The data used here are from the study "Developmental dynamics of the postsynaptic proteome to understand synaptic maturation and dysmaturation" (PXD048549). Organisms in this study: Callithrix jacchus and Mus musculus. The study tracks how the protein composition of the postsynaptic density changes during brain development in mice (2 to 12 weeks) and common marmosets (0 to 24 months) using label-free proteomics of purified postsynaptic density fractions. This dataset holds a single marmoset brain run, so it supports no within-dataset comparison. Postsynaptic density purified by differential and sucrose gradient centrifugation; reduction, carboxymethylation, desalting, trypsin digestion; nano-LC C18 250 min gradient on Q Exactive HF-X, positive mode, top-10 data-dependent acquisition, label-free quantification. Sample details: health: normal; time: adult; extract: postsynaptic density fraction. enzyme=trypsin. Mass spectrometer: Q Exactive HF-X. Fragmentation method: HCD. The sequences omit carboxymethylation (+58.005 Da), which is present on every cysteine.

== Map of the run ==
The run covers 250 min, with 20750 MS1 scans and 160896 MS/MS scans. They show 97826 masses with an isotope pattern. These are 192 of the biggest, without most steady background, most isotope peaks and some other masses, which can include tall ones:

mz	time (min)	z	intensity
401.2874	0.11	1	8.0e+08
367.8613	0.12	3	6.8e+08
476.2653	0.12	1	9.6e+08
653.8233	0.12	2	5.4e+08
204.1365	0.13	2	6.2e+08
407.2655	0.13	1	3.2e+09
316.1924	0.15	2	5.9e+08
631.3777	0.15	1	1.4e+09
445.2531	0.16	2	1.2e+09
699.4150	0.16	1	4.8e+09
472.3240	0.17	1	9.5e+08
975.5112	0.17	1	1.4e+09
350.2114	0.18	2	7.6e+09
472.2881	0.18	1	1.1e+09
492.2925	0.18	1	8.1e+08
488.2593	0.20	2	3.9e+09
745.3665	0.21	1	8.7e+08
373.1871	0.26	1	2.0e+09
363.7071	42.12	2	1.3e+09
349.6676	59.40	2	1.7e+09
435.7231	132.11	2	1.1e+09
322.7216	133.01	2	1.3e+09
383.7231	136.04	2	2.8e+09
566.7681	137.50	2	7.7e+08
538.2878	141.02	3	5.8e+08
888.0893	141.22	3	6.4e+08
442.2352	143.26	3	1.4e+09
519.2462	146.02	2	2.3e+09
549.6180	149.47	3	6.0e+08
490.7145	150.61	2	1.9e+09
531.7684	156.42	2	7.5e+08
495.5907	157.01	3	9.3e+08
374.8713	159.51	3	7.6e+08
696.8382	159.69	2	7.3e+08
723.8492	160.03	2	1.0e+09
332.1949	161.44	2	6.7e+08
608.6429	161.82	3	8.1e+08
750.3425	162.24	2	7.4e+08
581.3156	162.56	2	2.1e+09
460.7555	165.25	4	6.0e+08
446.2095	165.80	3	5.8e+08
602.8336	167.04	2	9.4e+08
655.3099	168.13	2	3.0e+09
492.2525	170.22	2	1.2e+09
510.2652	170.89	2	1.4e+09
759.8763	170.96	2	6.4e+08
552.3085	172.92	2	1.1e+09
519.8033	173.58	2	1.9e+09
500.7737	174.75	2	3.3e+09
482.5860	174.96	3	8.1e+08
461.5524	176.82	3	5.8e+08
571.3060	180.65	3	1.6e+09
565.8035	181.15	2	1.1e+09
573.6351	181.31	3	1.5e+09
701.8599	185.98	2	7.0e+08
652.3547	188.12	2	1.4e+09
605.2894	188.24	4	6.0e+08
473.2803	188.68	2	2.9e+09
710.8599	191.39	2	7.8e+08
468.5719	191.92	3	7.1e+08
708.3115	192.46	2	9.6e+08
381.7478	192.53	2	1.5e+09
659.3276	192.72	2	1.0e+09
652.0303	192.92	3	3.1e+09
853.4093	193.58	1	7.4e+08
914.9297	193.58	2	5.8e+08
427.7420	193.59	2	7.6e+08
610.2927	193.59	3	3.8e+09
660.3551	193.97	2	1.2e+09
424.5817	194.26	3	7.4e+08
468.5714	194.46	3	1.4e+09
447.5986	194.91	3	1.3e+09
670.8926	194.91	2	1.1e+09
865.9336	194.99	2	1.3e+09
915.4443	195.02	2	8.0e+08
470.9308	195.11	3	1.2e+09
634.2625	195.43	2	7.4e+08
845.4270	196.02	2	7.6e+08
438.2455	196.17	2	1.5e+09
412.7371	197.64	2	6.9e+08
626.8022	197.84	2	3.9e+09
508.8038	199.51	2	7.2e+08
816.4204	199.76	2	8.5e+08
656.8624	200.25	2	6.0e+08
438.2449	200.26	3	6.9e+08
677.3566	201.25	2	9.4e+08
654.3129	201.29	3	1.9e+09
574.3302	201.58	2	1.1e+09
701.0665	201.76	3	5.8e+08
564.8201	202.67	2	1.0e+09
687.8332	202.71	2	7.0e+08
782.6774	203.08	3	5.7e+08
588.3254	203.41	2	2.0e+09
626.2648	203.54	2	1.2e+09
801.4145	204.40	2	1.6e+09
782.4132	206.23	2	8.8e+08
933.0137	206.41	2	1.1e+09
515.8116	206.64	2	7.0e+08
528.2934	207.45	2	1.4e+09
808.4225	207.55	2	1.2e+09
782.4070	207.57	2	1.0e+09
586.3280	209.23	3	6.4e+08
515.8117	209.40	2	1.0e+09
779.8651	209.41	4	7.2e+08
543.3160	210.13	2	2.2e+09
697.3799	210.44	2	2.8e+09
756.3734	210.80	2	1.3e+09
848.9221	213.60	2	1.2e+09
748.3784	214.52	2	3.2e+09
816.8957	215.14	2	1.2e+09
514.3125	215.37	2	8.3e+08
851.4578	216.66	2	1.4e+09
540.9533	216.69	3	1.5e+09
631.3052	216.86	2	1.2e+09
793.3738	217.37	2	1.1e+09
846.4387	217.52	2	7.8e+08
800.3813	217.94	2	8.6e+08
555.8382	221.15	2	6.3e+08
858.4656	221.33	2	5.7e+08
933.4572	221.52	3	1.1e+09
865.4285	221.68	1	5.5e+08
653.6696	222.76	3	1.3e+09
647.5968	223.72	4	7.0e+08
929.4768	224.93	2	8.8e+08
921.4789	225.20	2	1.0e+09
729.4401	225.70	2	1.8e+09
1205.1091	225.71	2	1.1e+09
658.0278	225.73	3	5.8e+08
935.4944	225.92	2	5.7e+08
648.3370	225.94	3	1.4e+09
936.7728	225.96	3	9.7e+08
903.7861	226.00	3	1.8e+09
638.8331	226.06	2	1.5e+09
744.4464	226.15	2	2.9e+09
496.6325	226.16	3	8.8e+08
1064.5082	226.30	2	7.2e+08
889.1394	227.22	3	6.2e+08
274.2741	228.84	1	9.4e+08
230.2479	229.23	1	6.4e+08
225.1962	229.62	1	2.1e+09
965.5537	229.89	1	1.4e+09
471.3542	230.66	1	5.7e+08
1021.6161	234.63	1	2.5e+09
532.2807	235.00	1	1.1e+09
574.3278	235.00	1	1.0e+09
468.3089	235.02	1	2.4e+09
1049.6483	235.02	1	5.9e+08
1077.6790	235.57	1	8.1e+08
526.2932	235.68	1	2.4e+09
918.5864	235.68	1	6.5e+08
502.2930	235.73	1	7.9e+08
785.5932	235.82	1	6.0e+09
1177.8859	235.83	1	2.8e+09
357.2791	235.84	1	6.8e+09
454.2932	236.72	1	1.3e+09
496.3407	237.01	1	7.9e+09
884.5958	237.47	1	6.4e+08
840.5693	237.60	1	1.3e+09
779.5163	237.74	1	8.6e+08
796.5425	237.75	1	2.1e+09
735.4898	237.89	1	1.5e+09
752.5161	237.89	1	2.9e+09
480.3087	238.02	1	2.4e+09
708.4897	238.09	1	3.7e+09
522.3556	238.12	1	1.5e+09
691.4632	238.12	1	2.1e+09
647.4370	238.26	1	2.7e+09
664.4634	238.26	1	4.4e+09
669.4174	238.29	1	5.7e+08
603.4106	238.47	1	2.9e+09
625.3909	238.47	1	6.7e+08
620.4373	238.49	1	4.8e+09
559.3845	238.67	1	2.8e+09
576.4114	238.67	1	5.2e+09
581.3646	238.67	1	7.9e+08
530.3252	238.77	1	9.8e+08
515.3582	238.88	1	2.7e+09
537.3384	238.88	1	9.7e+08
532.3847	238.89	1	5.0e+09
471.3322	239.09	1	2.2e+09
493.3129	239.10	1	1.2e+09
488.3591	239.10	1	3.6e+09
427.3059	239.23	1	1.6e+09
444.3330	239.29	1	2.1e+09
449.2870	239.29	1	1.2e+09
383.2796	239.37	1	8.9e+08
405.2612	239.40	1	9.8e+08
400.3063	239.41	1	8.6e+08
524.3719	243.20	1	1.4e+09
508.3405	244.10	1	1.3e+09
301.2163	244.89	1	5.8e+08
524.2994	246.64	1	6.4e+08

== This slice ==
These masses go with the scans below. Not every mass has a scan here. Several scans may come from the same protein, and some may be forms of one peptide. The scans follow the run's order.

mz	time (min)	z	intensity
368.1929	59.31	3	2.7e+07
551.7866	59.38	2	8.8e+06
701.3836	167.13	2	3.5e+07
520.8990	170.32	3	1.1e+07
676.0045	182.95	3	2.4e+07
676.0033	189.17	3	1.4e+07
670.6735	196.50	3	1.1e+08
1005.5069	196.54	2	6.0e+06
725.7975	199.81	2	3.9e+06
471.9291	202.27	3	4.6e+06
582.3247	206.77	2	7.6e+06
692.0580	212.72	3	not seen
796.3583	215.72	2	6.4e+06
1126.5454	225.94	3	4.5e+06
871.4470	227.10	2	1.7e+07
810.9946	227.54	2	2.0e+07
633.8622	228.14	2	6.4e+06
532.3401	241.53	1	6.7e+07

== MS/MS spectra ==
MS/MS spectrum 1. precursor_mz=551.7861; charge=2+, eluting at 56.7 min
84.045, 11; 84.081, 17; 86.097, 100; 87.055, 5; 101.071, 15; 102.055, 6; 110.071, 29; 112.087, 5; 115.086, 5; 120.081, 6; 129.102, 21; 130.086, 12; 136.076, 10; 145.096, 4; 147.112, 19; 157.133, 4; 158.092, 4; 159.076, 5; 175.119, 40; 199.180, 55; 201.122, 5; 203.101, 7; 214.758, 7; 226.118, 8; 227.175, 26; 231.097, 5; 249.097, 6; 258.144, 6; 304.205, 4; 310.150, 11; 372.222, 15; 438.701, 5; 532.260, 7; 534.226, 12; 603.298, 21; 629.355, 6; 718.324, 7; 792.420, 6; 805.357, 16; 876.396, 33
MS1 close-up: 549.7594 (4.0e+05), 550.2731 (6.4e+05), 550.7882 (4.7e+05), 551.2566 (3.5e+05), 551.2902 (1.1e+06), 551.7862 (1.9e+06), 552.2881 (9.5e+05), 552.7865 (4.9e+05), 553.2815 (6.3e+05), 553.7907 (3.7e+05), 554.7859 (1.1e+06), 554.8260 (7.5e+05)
Fragment annotation: y1 (175.12), y4 (532.26), y5 (603.30), y6 (718.32), y7 (805.36), y8 (876.40), y8++ (438.70), b2 (227.18), y1-NH3 (158.09), a2 (199.18), int(AS) (159.08), immonium L/I (86.10), immonium H (110.07), immonium R-NH3 (112.09), immonium Y (136.08)
Ranked matches:
#1 LLASDAGHYR (99%)
Protein: Versican core protein (VCAN, F7ECL4)

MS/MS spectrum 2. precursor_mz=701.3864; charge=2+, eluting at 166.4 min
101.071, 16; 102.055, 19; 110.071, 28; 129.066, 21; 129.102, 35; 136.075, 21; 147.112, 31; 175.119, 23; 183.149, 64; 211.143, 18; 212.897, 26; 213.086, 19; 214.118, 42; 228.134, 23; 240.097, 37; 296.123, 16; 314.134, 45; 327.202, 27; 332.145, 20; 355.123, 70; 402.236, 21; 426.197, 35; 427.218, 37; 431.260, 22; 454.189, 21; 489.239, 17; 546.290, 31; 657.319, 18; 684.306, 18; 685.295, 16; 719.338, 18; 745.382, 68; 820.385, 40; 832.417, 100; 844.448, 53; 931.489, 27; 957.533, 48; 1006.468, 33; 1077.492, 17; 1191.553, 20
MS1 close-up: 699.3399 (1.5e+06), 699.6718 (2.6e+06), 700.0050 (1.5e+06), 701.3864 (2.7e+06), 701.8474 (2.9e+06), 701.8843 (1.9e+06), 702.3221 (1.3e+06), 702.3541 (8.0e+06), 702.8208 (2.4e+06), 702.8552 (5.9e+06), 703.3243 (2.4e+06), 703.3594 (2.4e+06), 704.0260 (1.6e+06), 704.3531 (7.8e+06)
Fragment annotation: y1 (147.11), y4 (431.26), y5 (546.29), y7 (745.38), y8 (844.45), y9 (957.53), b3 (332.15), y1-H2O (129.10), y6-NH3 (657.32), b2-H2O (213.09), b3-H2O (314.13), b4-H2O (427.22), a1 (102.06), immonium Q (101.07)
Ranked matches:
#1 ETTILVAQN(deam)GNIK (99%)
Protein: Versican core protein (VCAN, F7ECL4)

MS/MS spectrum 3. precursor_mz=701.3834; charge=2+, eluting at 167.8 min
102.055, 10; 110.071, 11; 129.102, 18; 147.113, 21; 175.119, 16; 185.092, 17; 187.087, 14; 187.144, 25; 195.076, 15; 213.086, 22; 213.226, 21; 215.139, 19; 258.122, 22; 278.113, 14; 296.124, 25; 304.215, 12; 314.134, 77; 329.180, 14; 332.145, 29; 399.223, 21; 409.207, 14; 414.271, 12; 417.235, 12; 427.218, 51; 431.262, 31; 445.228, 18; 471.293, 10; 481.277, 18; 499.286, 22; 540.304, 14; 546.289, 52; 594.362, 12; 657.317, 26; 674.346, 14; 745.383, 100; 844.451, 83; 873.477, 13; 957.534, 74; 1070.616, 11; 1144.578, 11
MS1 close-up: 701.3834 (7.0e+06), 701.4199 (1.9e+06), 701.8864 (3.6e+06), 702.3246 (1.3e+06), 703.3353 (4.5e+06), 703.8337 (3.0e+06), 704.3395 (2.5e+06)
Same precursor as scan 2. The peaks in common include scan 2's b3, y1, y4, y5, y7, y8 and y9.
Fragment annotation: y1 (147.11), y4 (431.26), y5 (546.29), y6 (674.35), y7 (745.38), y8 (844.45), y9 (957.53), y10 (1070.62), b3 (332.15), b4 (445.23), y1-H2O (129.10), y6-NH3 (657.32), b2-H2O (213.09), b3-H2O (314.13), b4-H2O (427.22), b5-H2O (540.30), a1 (102.06), a4 (417.24), int(TI-CO) (187.14), int(TI) (215.14)
Ranked matches:
#1 ETTILVAQN(deam)GNIK (98%)
Protein: Versican core protein (VCAN, F7ECL4)

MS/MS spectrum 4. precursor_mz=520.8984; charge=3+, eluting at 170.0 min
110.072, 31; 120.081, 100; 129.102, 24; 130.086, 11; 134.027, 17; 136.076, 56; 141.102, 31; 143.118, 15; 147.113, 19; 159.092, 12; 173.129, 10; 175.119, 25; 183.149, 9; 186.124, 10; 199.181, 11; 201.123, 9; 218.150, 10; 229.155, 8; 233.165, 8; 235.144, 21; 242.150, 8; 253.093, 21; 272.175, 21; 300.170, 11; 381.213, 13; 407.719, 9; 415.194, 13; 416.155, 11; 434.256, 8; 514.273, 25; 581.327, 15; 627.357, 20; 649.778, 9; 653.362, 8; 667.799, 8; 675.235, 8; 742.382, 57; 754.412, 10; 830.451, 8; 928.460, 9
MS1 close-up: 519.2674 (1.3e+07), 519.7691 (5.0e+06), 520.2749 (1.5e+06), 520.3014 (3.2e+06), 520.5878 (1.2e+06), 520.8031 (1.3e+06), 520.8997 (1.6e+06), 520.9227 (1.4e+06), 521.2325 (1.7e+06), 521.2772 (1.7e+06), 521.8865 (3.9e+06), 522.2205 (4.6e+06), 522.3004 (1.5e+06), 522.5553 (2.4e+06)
Fragment annotation: y1 (175.12), y5 (653.36), y6 (754.41), y10++ (649.78), y3-H2O++ (186.12), a2 (235.14), immonium H (110.07), immonium Y (136.08)
Ranked matches:
#1 VYCMDHTYTTIR (90%)
Protein: Rap guanine nucleotide exchange factor 4 (RAPGEF4, U3CN50)

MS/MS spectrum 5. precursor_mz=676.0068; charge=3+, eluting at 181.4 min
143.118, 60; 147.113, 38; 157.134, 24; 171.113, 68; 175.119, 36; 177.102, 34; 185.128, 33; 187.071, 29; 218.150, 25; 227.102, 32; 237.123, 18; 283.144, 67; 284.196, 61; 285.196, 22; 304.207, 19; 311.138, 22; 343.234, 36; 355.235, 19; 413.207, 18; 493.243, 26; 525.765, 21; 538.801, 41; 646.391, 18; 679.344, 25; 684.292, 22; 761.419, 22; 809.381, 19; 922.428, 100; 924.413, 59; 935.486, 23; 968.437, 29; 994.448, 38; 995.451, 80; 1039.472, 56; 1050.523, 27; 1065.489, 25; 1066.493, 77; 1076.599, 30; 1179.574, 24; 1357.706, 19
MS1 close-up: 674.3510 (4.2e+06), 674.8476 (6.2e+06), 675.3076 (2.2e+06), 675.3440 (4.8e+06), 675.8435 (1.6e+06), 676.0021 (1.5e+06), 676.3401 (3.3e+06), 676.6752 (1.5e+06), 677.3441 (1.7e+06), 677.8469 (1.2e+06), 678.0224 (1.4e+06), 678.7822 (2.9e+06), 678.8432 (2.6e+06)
Fragment annotation: y1 (147.11), y9 (935.49), y13 (1357.71), y13++ (679.34)
Ranked matches:
#1 VSM(ox)PTHPEPVGDATLTMVK (60%)
Protein: Versican core protein (VCAN, F7ECL4), if the peptide is right
Probably mixed in: GILAADESVGSMAK [z=2] - b2 (171.11), y2 (218.15), b3 (284.20), b4 (355.24), y5 (493.24), y10 (994.45), y11 (1065.49)

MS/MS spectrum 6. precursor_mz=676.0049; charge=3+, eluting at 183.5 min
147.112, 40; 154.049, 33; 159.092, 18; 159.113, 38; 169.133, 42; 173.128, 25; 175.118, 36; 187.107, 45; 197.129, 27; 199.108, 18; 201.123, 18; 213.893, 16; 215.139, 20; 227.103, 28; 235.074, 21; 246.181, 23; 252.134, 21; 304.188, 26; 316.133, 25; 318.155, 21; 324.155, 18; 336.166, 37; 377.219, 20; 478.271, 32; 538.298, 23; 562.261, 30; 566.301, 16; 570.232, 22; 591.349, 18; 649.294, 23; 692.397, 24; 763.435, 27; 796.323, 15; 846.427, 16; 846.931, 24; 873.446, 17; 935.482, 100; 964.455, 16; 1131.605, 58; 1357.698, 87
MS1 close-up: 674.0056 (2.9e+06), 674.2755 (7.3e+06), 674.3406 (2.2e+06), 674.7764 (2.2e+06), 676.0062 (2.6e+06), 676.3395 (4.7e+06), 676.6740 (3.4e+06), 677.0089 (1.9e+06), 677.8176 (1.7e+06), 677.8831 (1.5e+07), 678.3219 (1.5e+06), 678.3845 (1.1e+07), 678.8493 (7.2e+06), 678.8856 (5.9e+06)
Fragment annotation: y1 (147.11), y2 (246.18), y3 (377.22), y4 (478.27), y5 (591.35), y6 (692.40), y7 (763.44), y9 (935.48), y11 (1131.61), y11++ (566.30), y13 (1357.70), y16++ (846.93), b2 (187.11), b3-H2O (316.13), a2 (159.11), int(PV-CO) (169.13), int(PV) (197.13), int(PT) (199.11), int(TL) (215.14), int(PE) (227.10), int(SM(ox)) (235.07), int(PTH-H2O) (318.16), int(PEP) (324.16), int(PTH) (336.17), int(PTHPE) (562.26)
Ranked matches:
#1 VSM(ox)PTHPEPVGDATLTMVK (99%)
Protein: Versican core protein (VCAN, F7ECL4)

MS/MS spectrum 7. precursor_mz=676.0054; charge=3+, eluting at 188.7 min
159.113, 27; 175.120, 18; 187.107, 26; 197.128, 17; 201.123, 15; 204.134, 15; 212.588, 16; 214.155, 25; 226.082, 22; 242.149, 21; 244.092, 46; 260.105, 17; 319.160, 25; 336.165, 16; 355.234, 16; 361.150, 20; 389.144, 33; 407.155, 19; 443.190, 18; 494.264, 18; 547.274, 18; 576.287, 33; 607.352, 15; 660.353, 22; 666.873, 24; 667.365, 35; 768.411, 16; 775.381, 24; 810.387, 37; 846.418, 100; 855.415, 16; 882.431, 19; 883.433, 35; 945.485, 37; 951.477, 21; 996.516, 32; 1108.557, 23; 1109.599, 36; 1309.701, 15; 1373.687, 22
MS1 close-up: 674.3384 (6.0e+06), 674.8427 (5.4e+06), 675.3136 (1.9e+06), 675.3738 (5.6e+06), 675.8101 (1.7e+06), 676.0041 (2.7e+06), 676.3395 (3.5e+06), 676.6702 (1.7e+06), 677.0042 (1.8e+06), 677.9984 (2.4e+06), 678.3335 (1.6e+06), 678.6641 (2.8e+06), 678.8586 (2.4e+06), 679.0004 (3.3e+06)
Fragment annotation: y4 (494.26), y5 (607.35), y9 (951.48), y13 (1373.69), b2 (187.11), y13-CH4SO (1309.70), y16-NH3++ (846.42), a2 (159.11), int(GDA) (244.09), int(PTH) (336.17)
Ranked matches:
#1 VSMPTHPEPVGDATLTM(ox)VK (90%)
Protein: Versican core protein (VCAN, F7ECL4)

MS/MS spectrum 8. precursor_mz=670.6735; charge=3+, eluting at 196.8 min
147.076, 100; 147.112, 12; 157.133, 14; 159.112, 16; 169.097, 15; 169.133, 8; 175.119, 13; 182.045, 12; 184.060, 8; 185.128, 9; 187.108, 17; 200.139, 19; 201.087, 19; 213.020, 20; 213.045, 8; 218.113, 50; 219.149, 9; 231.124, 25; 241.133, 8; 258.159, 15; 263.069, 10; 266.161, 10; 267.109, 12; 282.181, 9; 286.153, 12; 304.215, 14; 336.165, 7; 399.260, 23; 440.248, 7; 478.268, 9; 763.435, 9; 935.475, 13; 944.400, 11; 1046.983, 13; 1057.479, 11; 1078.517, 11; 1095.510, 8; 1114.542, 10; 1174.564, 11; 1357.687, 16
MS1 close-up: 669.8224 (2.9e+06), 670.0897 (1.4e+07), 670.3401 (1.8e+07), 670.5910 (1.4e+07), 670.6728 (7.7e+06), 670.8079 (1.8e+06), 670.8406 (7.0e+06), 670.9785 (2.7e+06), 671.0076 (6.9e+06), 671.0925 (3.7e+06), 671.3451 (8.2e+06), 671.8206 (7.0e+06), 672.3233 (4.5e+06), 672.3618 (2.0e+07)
Compared with scan 6, the neutral mass is about 15.99 Da lighter. Shared peaks include that scan's b2, y1, y4, y7, y9 and y13.
Fragment annotation: y1 (147.11), y4 (478.27), y7 (763.44), y9 (935.48), y13 (1357.69), b2 (187.11), y4-NH3++ (231.12), b2-H2O (169.10), b11-H2O (1114.54), a2 (159.11), int(PTH) (336.17)
Ranked matches:
#1 VSMPTHPEPVGDATLTMVK (90%)
Protein: Versican core protein (VCAN, F7ECL4)

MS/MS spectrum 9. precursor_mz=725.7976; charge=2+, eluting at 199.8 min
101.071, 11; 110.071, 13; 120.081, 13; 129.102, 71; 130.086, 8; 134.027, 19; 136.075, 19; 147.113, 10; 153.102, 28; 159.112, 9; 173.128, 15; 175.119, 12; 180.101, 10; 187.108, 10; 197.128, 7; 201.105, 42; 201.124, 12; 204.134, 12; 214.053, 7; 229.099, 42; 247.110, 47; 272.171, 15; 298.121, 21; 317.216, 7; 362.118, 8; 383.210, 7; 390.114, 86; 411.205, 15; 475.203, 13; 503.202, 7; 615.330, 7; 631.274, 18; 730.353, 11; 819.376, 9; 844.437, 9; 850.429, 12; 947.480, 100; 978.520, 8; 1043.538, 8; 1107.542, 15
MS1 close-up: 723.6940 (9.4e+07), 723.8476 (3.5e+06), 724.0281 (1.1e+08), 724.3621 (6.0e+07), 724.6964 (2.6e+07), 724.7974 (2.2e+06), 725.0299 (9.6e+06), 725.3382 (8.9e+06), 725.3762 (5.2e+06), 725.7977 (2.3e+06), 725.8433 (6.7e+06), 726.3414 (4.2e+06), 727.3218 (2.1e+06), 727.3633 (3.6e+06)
Fragment annotation: y1 (147.11), y1-H2O (129.10), y1-NH3 (130.09), a1 (134.03), a2 (247.11), immonium Y (136.08)
Ranked matches:
#1 CLCGYYENLEK (45%)
#2 SKDGNAGGGGGGGGCGGK (10%)
More than one sequence is compatible with the scan.
Protein: Rap guanine nucleotide exchange factor 4 (RAPGEF4, U3CN50), if the peptide is right

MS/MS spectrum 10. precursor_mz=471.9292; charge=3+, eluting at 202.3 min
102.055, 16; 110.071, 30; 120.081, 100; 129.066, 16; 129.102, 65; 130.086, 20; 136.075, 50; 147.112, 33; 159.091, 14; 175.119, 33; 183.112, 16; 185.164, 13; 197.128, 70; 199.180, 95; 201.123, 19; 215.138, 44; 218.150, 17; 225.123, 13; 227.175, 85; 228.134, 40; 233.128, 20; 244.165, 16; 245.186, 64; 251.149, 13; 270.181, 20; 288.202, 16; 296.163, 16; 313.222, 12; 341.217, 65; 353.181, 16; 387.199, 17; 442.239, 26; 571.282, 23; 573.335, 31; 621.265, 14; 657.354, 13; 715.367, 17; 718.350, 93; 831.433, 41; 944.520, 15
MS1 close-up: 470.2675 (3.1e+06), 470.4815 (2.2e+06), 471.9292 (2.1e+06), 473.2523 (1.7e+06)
Fragment annotation: y1 (147.11), y2 (218.15), y4 (442.24), y5 (571.28), y6 (718.35), y7 (831.43), y8 (944.52), y1-H2O (129.10), y1-NH3 (130.09), y2-NH3 (201.12), b2-H2O (225.12), b3-H2O (296.16), b4-H2O (353.18), a1 (102.06), a2 (215.14), int(AGV) (228.13), int(GVL) (270.18), int(LAGV) (341.22), immonium H (110.07), immonium F (120.08)
Ranked matches:
#1 ELAGVLIFESHAK (99%)
Protein: Rap guanine nucleotide exchange factor 4 (RAPGEF4, U3CN50)

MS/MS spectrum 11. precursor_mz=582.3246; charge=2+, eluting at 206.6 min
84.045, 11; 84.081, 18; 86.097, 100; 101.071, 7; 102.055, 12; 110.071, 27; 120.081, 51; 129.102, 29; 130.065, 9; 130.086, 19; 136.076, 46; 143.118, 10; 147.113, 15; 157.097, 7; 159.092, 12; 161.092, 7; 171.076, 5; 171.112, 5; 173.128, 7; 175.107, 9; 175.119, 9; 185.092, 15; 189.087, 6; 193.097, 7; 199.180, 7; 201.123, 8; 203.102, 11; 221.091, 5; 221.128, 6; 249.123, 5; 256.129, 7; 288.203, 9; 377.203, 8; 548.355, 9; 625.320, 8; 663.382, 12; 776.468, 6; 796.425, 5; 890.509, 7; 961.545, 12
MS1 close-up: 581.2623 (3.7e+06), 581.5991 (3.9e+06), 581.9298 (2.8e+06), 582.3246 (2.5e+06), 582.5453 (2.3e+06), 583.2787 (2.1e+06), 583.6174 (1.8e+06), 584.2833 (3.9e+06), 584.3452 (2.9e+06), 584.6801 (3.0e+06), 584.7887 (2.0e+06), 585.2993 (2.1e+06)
Fragment annotation: y1 (175.12), y2 (288.20), y4 (548.36), y5 (663.38), y6 (776.47), y7 (890.51), y8 (961.55), b2 (203.10), b2-H2O (185.09), b3-H2O (256.13), a2 (175.11), immonium L/I (86.10), immonium F (120.08)
Ranked matches:
#1 TTANLDLFLR (99%)
Protein: Rap guanine nucleotide exchange factor 4 (RAPGEF4, U3CN50)

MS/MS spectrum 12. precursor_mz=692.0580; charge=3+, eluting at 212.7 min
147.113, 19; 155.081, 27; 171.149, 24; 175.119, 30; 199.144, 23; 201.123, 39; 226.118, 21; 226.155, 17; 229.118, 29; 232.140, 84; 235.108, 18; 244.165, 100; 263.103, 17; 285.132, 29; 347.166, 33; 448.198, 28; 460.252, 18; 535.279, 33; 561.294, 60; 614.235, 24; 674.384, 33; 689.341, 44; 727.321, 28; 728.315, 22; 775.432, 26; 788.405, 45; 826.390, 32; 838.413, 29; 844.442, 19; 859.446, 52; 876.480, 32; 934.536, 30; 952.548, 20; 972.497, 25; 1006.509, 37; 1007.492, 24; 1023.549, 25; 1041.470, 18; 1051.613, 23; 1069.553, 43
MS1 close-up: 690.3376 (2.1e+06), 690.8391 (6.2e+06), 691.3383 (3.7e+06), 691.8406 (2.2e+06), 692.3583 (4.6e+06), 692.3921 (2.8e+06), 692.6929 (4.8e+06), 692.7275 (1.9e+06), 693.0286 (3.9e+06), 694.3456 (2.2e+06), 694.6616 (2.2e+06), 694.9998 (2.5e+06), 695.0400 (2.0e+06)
Fragment annotation: y1 (175.12), y2 (232.14), y3 (347.17), y4 (460.25), y5 (561.29), y6 (674.38), y7 (775.43), y8 (876.48), y9 (1023.55), b2 (199.14), b9 (952.55), b10 (1051.61), y8-NH3 (859.45), b9-H2O (934.54), a2 (171.15), int(IN(deam)-CO) (201.12), int(KP) (226.16), int(IN(deam)) (229.12)
Ranked matches:
#1 VVLKPNDVSVFTTLTIN(deam)GR (99%)
Protein: Rap guanine nucleotide exchange factor 4 (RAPGEF4, U3CN50)

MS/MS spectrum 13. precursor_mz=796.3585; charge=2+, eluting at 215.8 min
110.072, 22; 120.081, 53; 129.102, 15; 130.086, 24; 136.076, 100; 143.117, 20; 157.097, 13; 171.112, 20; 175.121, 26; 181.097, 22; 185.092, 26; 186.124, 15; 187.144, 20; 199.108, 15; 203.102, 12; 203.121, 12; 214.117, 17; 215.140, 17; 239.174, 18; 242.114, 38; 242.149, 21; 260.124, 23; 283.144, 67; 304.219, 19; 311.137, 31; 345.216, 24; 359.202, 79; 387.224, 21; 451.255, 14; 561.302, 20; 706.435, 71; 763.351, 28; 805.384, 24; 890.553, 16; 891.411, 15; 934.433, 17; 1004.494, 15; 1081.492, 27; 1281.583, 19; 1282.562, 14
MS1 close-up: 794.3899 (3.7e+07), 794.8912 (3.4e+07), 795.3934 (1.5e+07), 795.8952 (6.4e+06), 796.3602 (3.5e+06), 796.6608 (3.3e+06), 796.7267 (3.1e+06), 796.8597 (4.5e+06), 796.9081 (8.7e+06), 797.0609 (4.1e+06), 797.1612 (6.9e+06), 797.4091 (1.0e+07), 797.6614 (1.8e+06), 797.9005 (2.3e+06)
Fragment annotation: y1 (175.12), y3 (359.20), y7 (805.38), y8 (934.43), y9 (1081.49), y11 (1281.58), b2 (311.14), a2 (283.14), int(PS-CO) (157.10), int(PS) (185.09), immonium F (120.08), immonium Y (136.08)
Ranked matches:
#1 FYAEFESLMDPSR (99%)
Protein: Rap guanine nucleotide exchange factor 4 (RAPGEF4, U3CN50)

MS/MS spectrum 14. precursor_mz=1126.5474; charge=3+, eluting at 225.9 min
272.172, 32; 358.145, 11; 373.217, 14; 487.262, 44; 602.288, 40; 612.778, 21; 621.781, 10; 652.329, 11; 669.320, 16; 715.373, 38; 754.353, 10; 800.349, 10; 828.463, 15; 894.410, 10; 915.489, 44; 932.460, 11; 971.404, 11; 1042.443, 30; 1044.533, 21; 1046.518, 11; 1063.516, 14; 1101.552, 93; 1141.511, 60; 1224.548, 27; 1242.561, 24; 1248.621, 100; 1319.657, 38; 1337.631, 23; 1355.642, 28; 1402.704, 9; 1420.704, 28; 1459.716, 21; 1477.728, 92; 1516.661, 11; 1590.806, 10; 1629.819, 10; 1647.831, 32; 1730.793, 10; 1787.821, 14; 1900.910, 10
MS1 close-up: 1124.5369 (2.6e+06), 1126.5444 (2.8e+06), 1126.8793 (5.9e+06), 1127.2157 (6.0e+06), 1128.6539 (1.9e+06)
Fragment annotation: y2 (272.17), y3 (373.22), y4 (487.26), y5 (602.29), y6 (715.37), y7 (828.46), y8 (915.49), y9 (1044.53), y10 (1101.55), y11 (1248.62), y12 (1319.66), y13 (1420.70), y14 (1477.73), y15 (1590.81), y16 (1647.83), b9 (971.40), b10 (1042.44), b11 (1141.51), b12 (1242.56), b12++ (621.78), b13 (1355.64), b14 (1516.66), b16 (1730.79), b17 (1787.82), b17++ (894.41), b18 (1900.91), y13-H2O (1402.70), y14-H2O (1459.72), y16-H2O (1629.82), b12-H2O (1224.55), b12-H2O++ (612.78), b13-H2O (1337.63), b13-H2O++ (669.32), b15-H2O++ (800.35)
Ranked matches:
#1 VSETSSHQDAVTICTLGIGTAFGESILDNTPR (99%)
Protein: Rap guanine nucleotide exchange factor 4 (RAPGEF4, U3CN50)

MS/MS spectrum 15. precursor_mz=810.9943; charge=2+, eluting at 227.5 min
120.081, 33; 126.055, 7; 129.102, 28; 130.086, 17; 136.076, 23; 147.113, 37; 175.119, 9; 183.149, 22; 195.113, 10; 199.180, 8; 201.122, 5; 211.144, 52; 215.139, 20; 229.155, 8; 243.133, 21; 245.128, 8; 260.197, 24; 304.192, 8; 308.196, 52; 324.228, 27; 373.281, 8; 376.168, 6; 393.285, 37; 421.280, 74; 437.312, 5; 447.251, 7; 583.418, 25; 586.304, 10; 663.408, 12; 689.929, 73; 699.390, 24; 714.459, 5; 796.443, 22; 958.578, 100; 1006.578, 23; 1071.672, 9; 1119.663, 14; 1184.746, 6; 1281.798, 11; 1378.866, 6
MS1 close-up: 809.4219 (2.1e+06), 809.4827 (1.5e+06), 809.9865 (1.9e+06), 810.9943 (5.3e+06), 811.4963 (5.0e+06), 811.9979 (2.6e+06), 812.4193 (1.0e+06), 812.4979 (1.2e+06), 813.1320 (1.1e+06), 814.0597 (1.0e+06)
Fragment annotation: y1 (147.11), y2 (260.20), y3 (373.28), y5 (583.42), y6 (714.46), y8 (958.58), y9 (1071.67), y10 (1184.75), y11 (1281.80), y12++ (689.93), b2 (243.13), b6 (663.41), y1-H2O (129.10), y1-NH3 (130.09), a2 (215.14), int(PL-CO) (183.15), int(PP) (195.11), int(PL) (211.14), int(PF) (245.13), int(PPL) (308.20), int(PLI) (324.23), int(PFM) (376.17), int(PPLI) (421.28), int(PLLI) (437.31), int(PFMPL) (586.30), int(PLIPFM) (699.39), immonium F (120.08)
Ranked matches:
#1 LEPPLIPFMPLLIK (99%)
Protein: Rap guanine nucleotide exchange factor 4 (RAPGEF4, U3CN50)

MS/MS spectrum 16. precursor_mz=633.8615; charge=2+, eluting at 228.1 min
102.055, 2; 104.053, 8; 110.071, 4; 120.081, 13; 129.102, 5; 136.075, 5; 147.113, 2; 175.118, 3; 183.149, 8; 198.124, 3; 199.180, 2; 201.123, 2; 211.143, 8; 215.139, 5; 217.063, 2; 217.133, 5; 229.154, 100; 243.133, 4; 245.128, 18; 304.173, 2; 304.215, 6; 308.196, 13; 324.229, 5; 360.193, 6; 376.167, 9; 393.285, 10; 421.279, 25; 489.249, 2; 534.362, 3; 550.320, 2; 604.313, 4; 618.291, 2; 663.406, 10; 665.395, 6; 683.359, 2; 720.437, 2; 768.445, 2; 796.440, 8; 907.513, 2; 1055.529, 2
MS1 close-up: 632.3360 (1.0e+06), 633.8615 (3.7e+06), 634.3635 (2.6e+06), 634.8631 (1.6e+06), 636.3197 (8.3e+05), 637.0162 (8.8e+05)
Against scan 15, the neutral mass is about 354.27 Da lighter. Shared peaks include that scan's b2 and b6. Moved by the same mass: that scan's y5 to 229.15 (y2 here), y6 to 360.19 (y3 here), y8 to 604.31 (y5 here).
Fragment annotation: y2 (229.15), y3 (360.19), y5 (604.31), b2 (243.13), b5 (550.32), b6 (663.41), y2-H2O (211.14), y4-H2O (489.25), a2 (215.14), int(PF-CO) (217.13), int(PF) (245.13), int(PPL) (308.20), int(PLI) (324.23), int(PFM) (376.17), int(PPLI) (421.28), int(PPLIPF) (665.40), immonium E (102.06), immonium M (104.05), immonium F (120.08)
Ranked matches:
#1 LEPPLIPFMPL (99%)
Protein: Rap guanine nucleotide exchange factor 4 (RAPGEF4, U3CN50)

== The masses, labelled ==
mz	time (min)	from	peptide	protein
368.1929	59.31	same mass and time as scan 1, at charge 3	LLASDAGHYR	VCAN
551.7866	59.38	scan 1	LLASDAGHYR	VCAN
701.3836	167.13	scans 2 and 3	ETTILVAQN(deam)GNIK	VCAN
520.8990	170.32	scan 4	VYCMDHTYTTIR	RAPGEF4
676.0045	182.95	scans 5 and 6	VSM(ox)PTHPEPVGDATLTMVK	VCAN
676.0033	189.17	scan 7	VSMPTHPEPVGDATLTM(ox)VK	VCAN
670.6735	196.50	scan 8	VSMPTHPEPVGDATLTMVK	VCAN
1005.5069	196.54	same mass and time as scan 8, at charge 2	VSMPTHPEPVGDATLTMVK	VCAN
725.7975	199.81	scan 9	CLCGYYENLEK (only a guess)	RAPGEF4, if the peptide is right
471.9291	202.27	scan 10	ELAGVLIFESHAK	RAPGEF4
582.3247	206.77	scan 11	TTANLDLFLR	RAPGEF4
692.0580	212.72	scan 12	VVLKPNDVSVFTTLTIN(deam)GR	RAPGEF4
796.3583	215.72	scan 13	FYAEFESLMDPSR	RAPGEF4
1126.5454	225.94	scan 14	VSETSSHQDAVTICTLGIGTAFGESILDNTPR	RAPGEF4
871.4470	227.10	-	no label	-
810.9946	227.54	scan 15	LEPPLIPFMPLLIK	RAPGEF4
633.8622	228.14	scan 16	LEPPLIPFMPL	RAPGEF4
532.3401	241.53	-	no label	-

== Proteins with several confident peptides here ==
- Scans 1, 2, 3, 6, 7 and 8: 3 peptides of Versican core protein (VCAN, F7ECL4). These scans cover residues 80-92 and 101-129 of its 3399 residues. Scan 5 may belong here too.
- Scans 4, 10, 11, 12, 13, 14, 15 and 16: 8 peptides of Rap guanine nucleotide exchange factor 4 (RAPGEF4, U3CN50). These scans cover residues 92-123, 367-379, 674-685, 721-739, 809-818, 892-904 and 916-929 of its 1011 residues. Scan 9 may belong here too.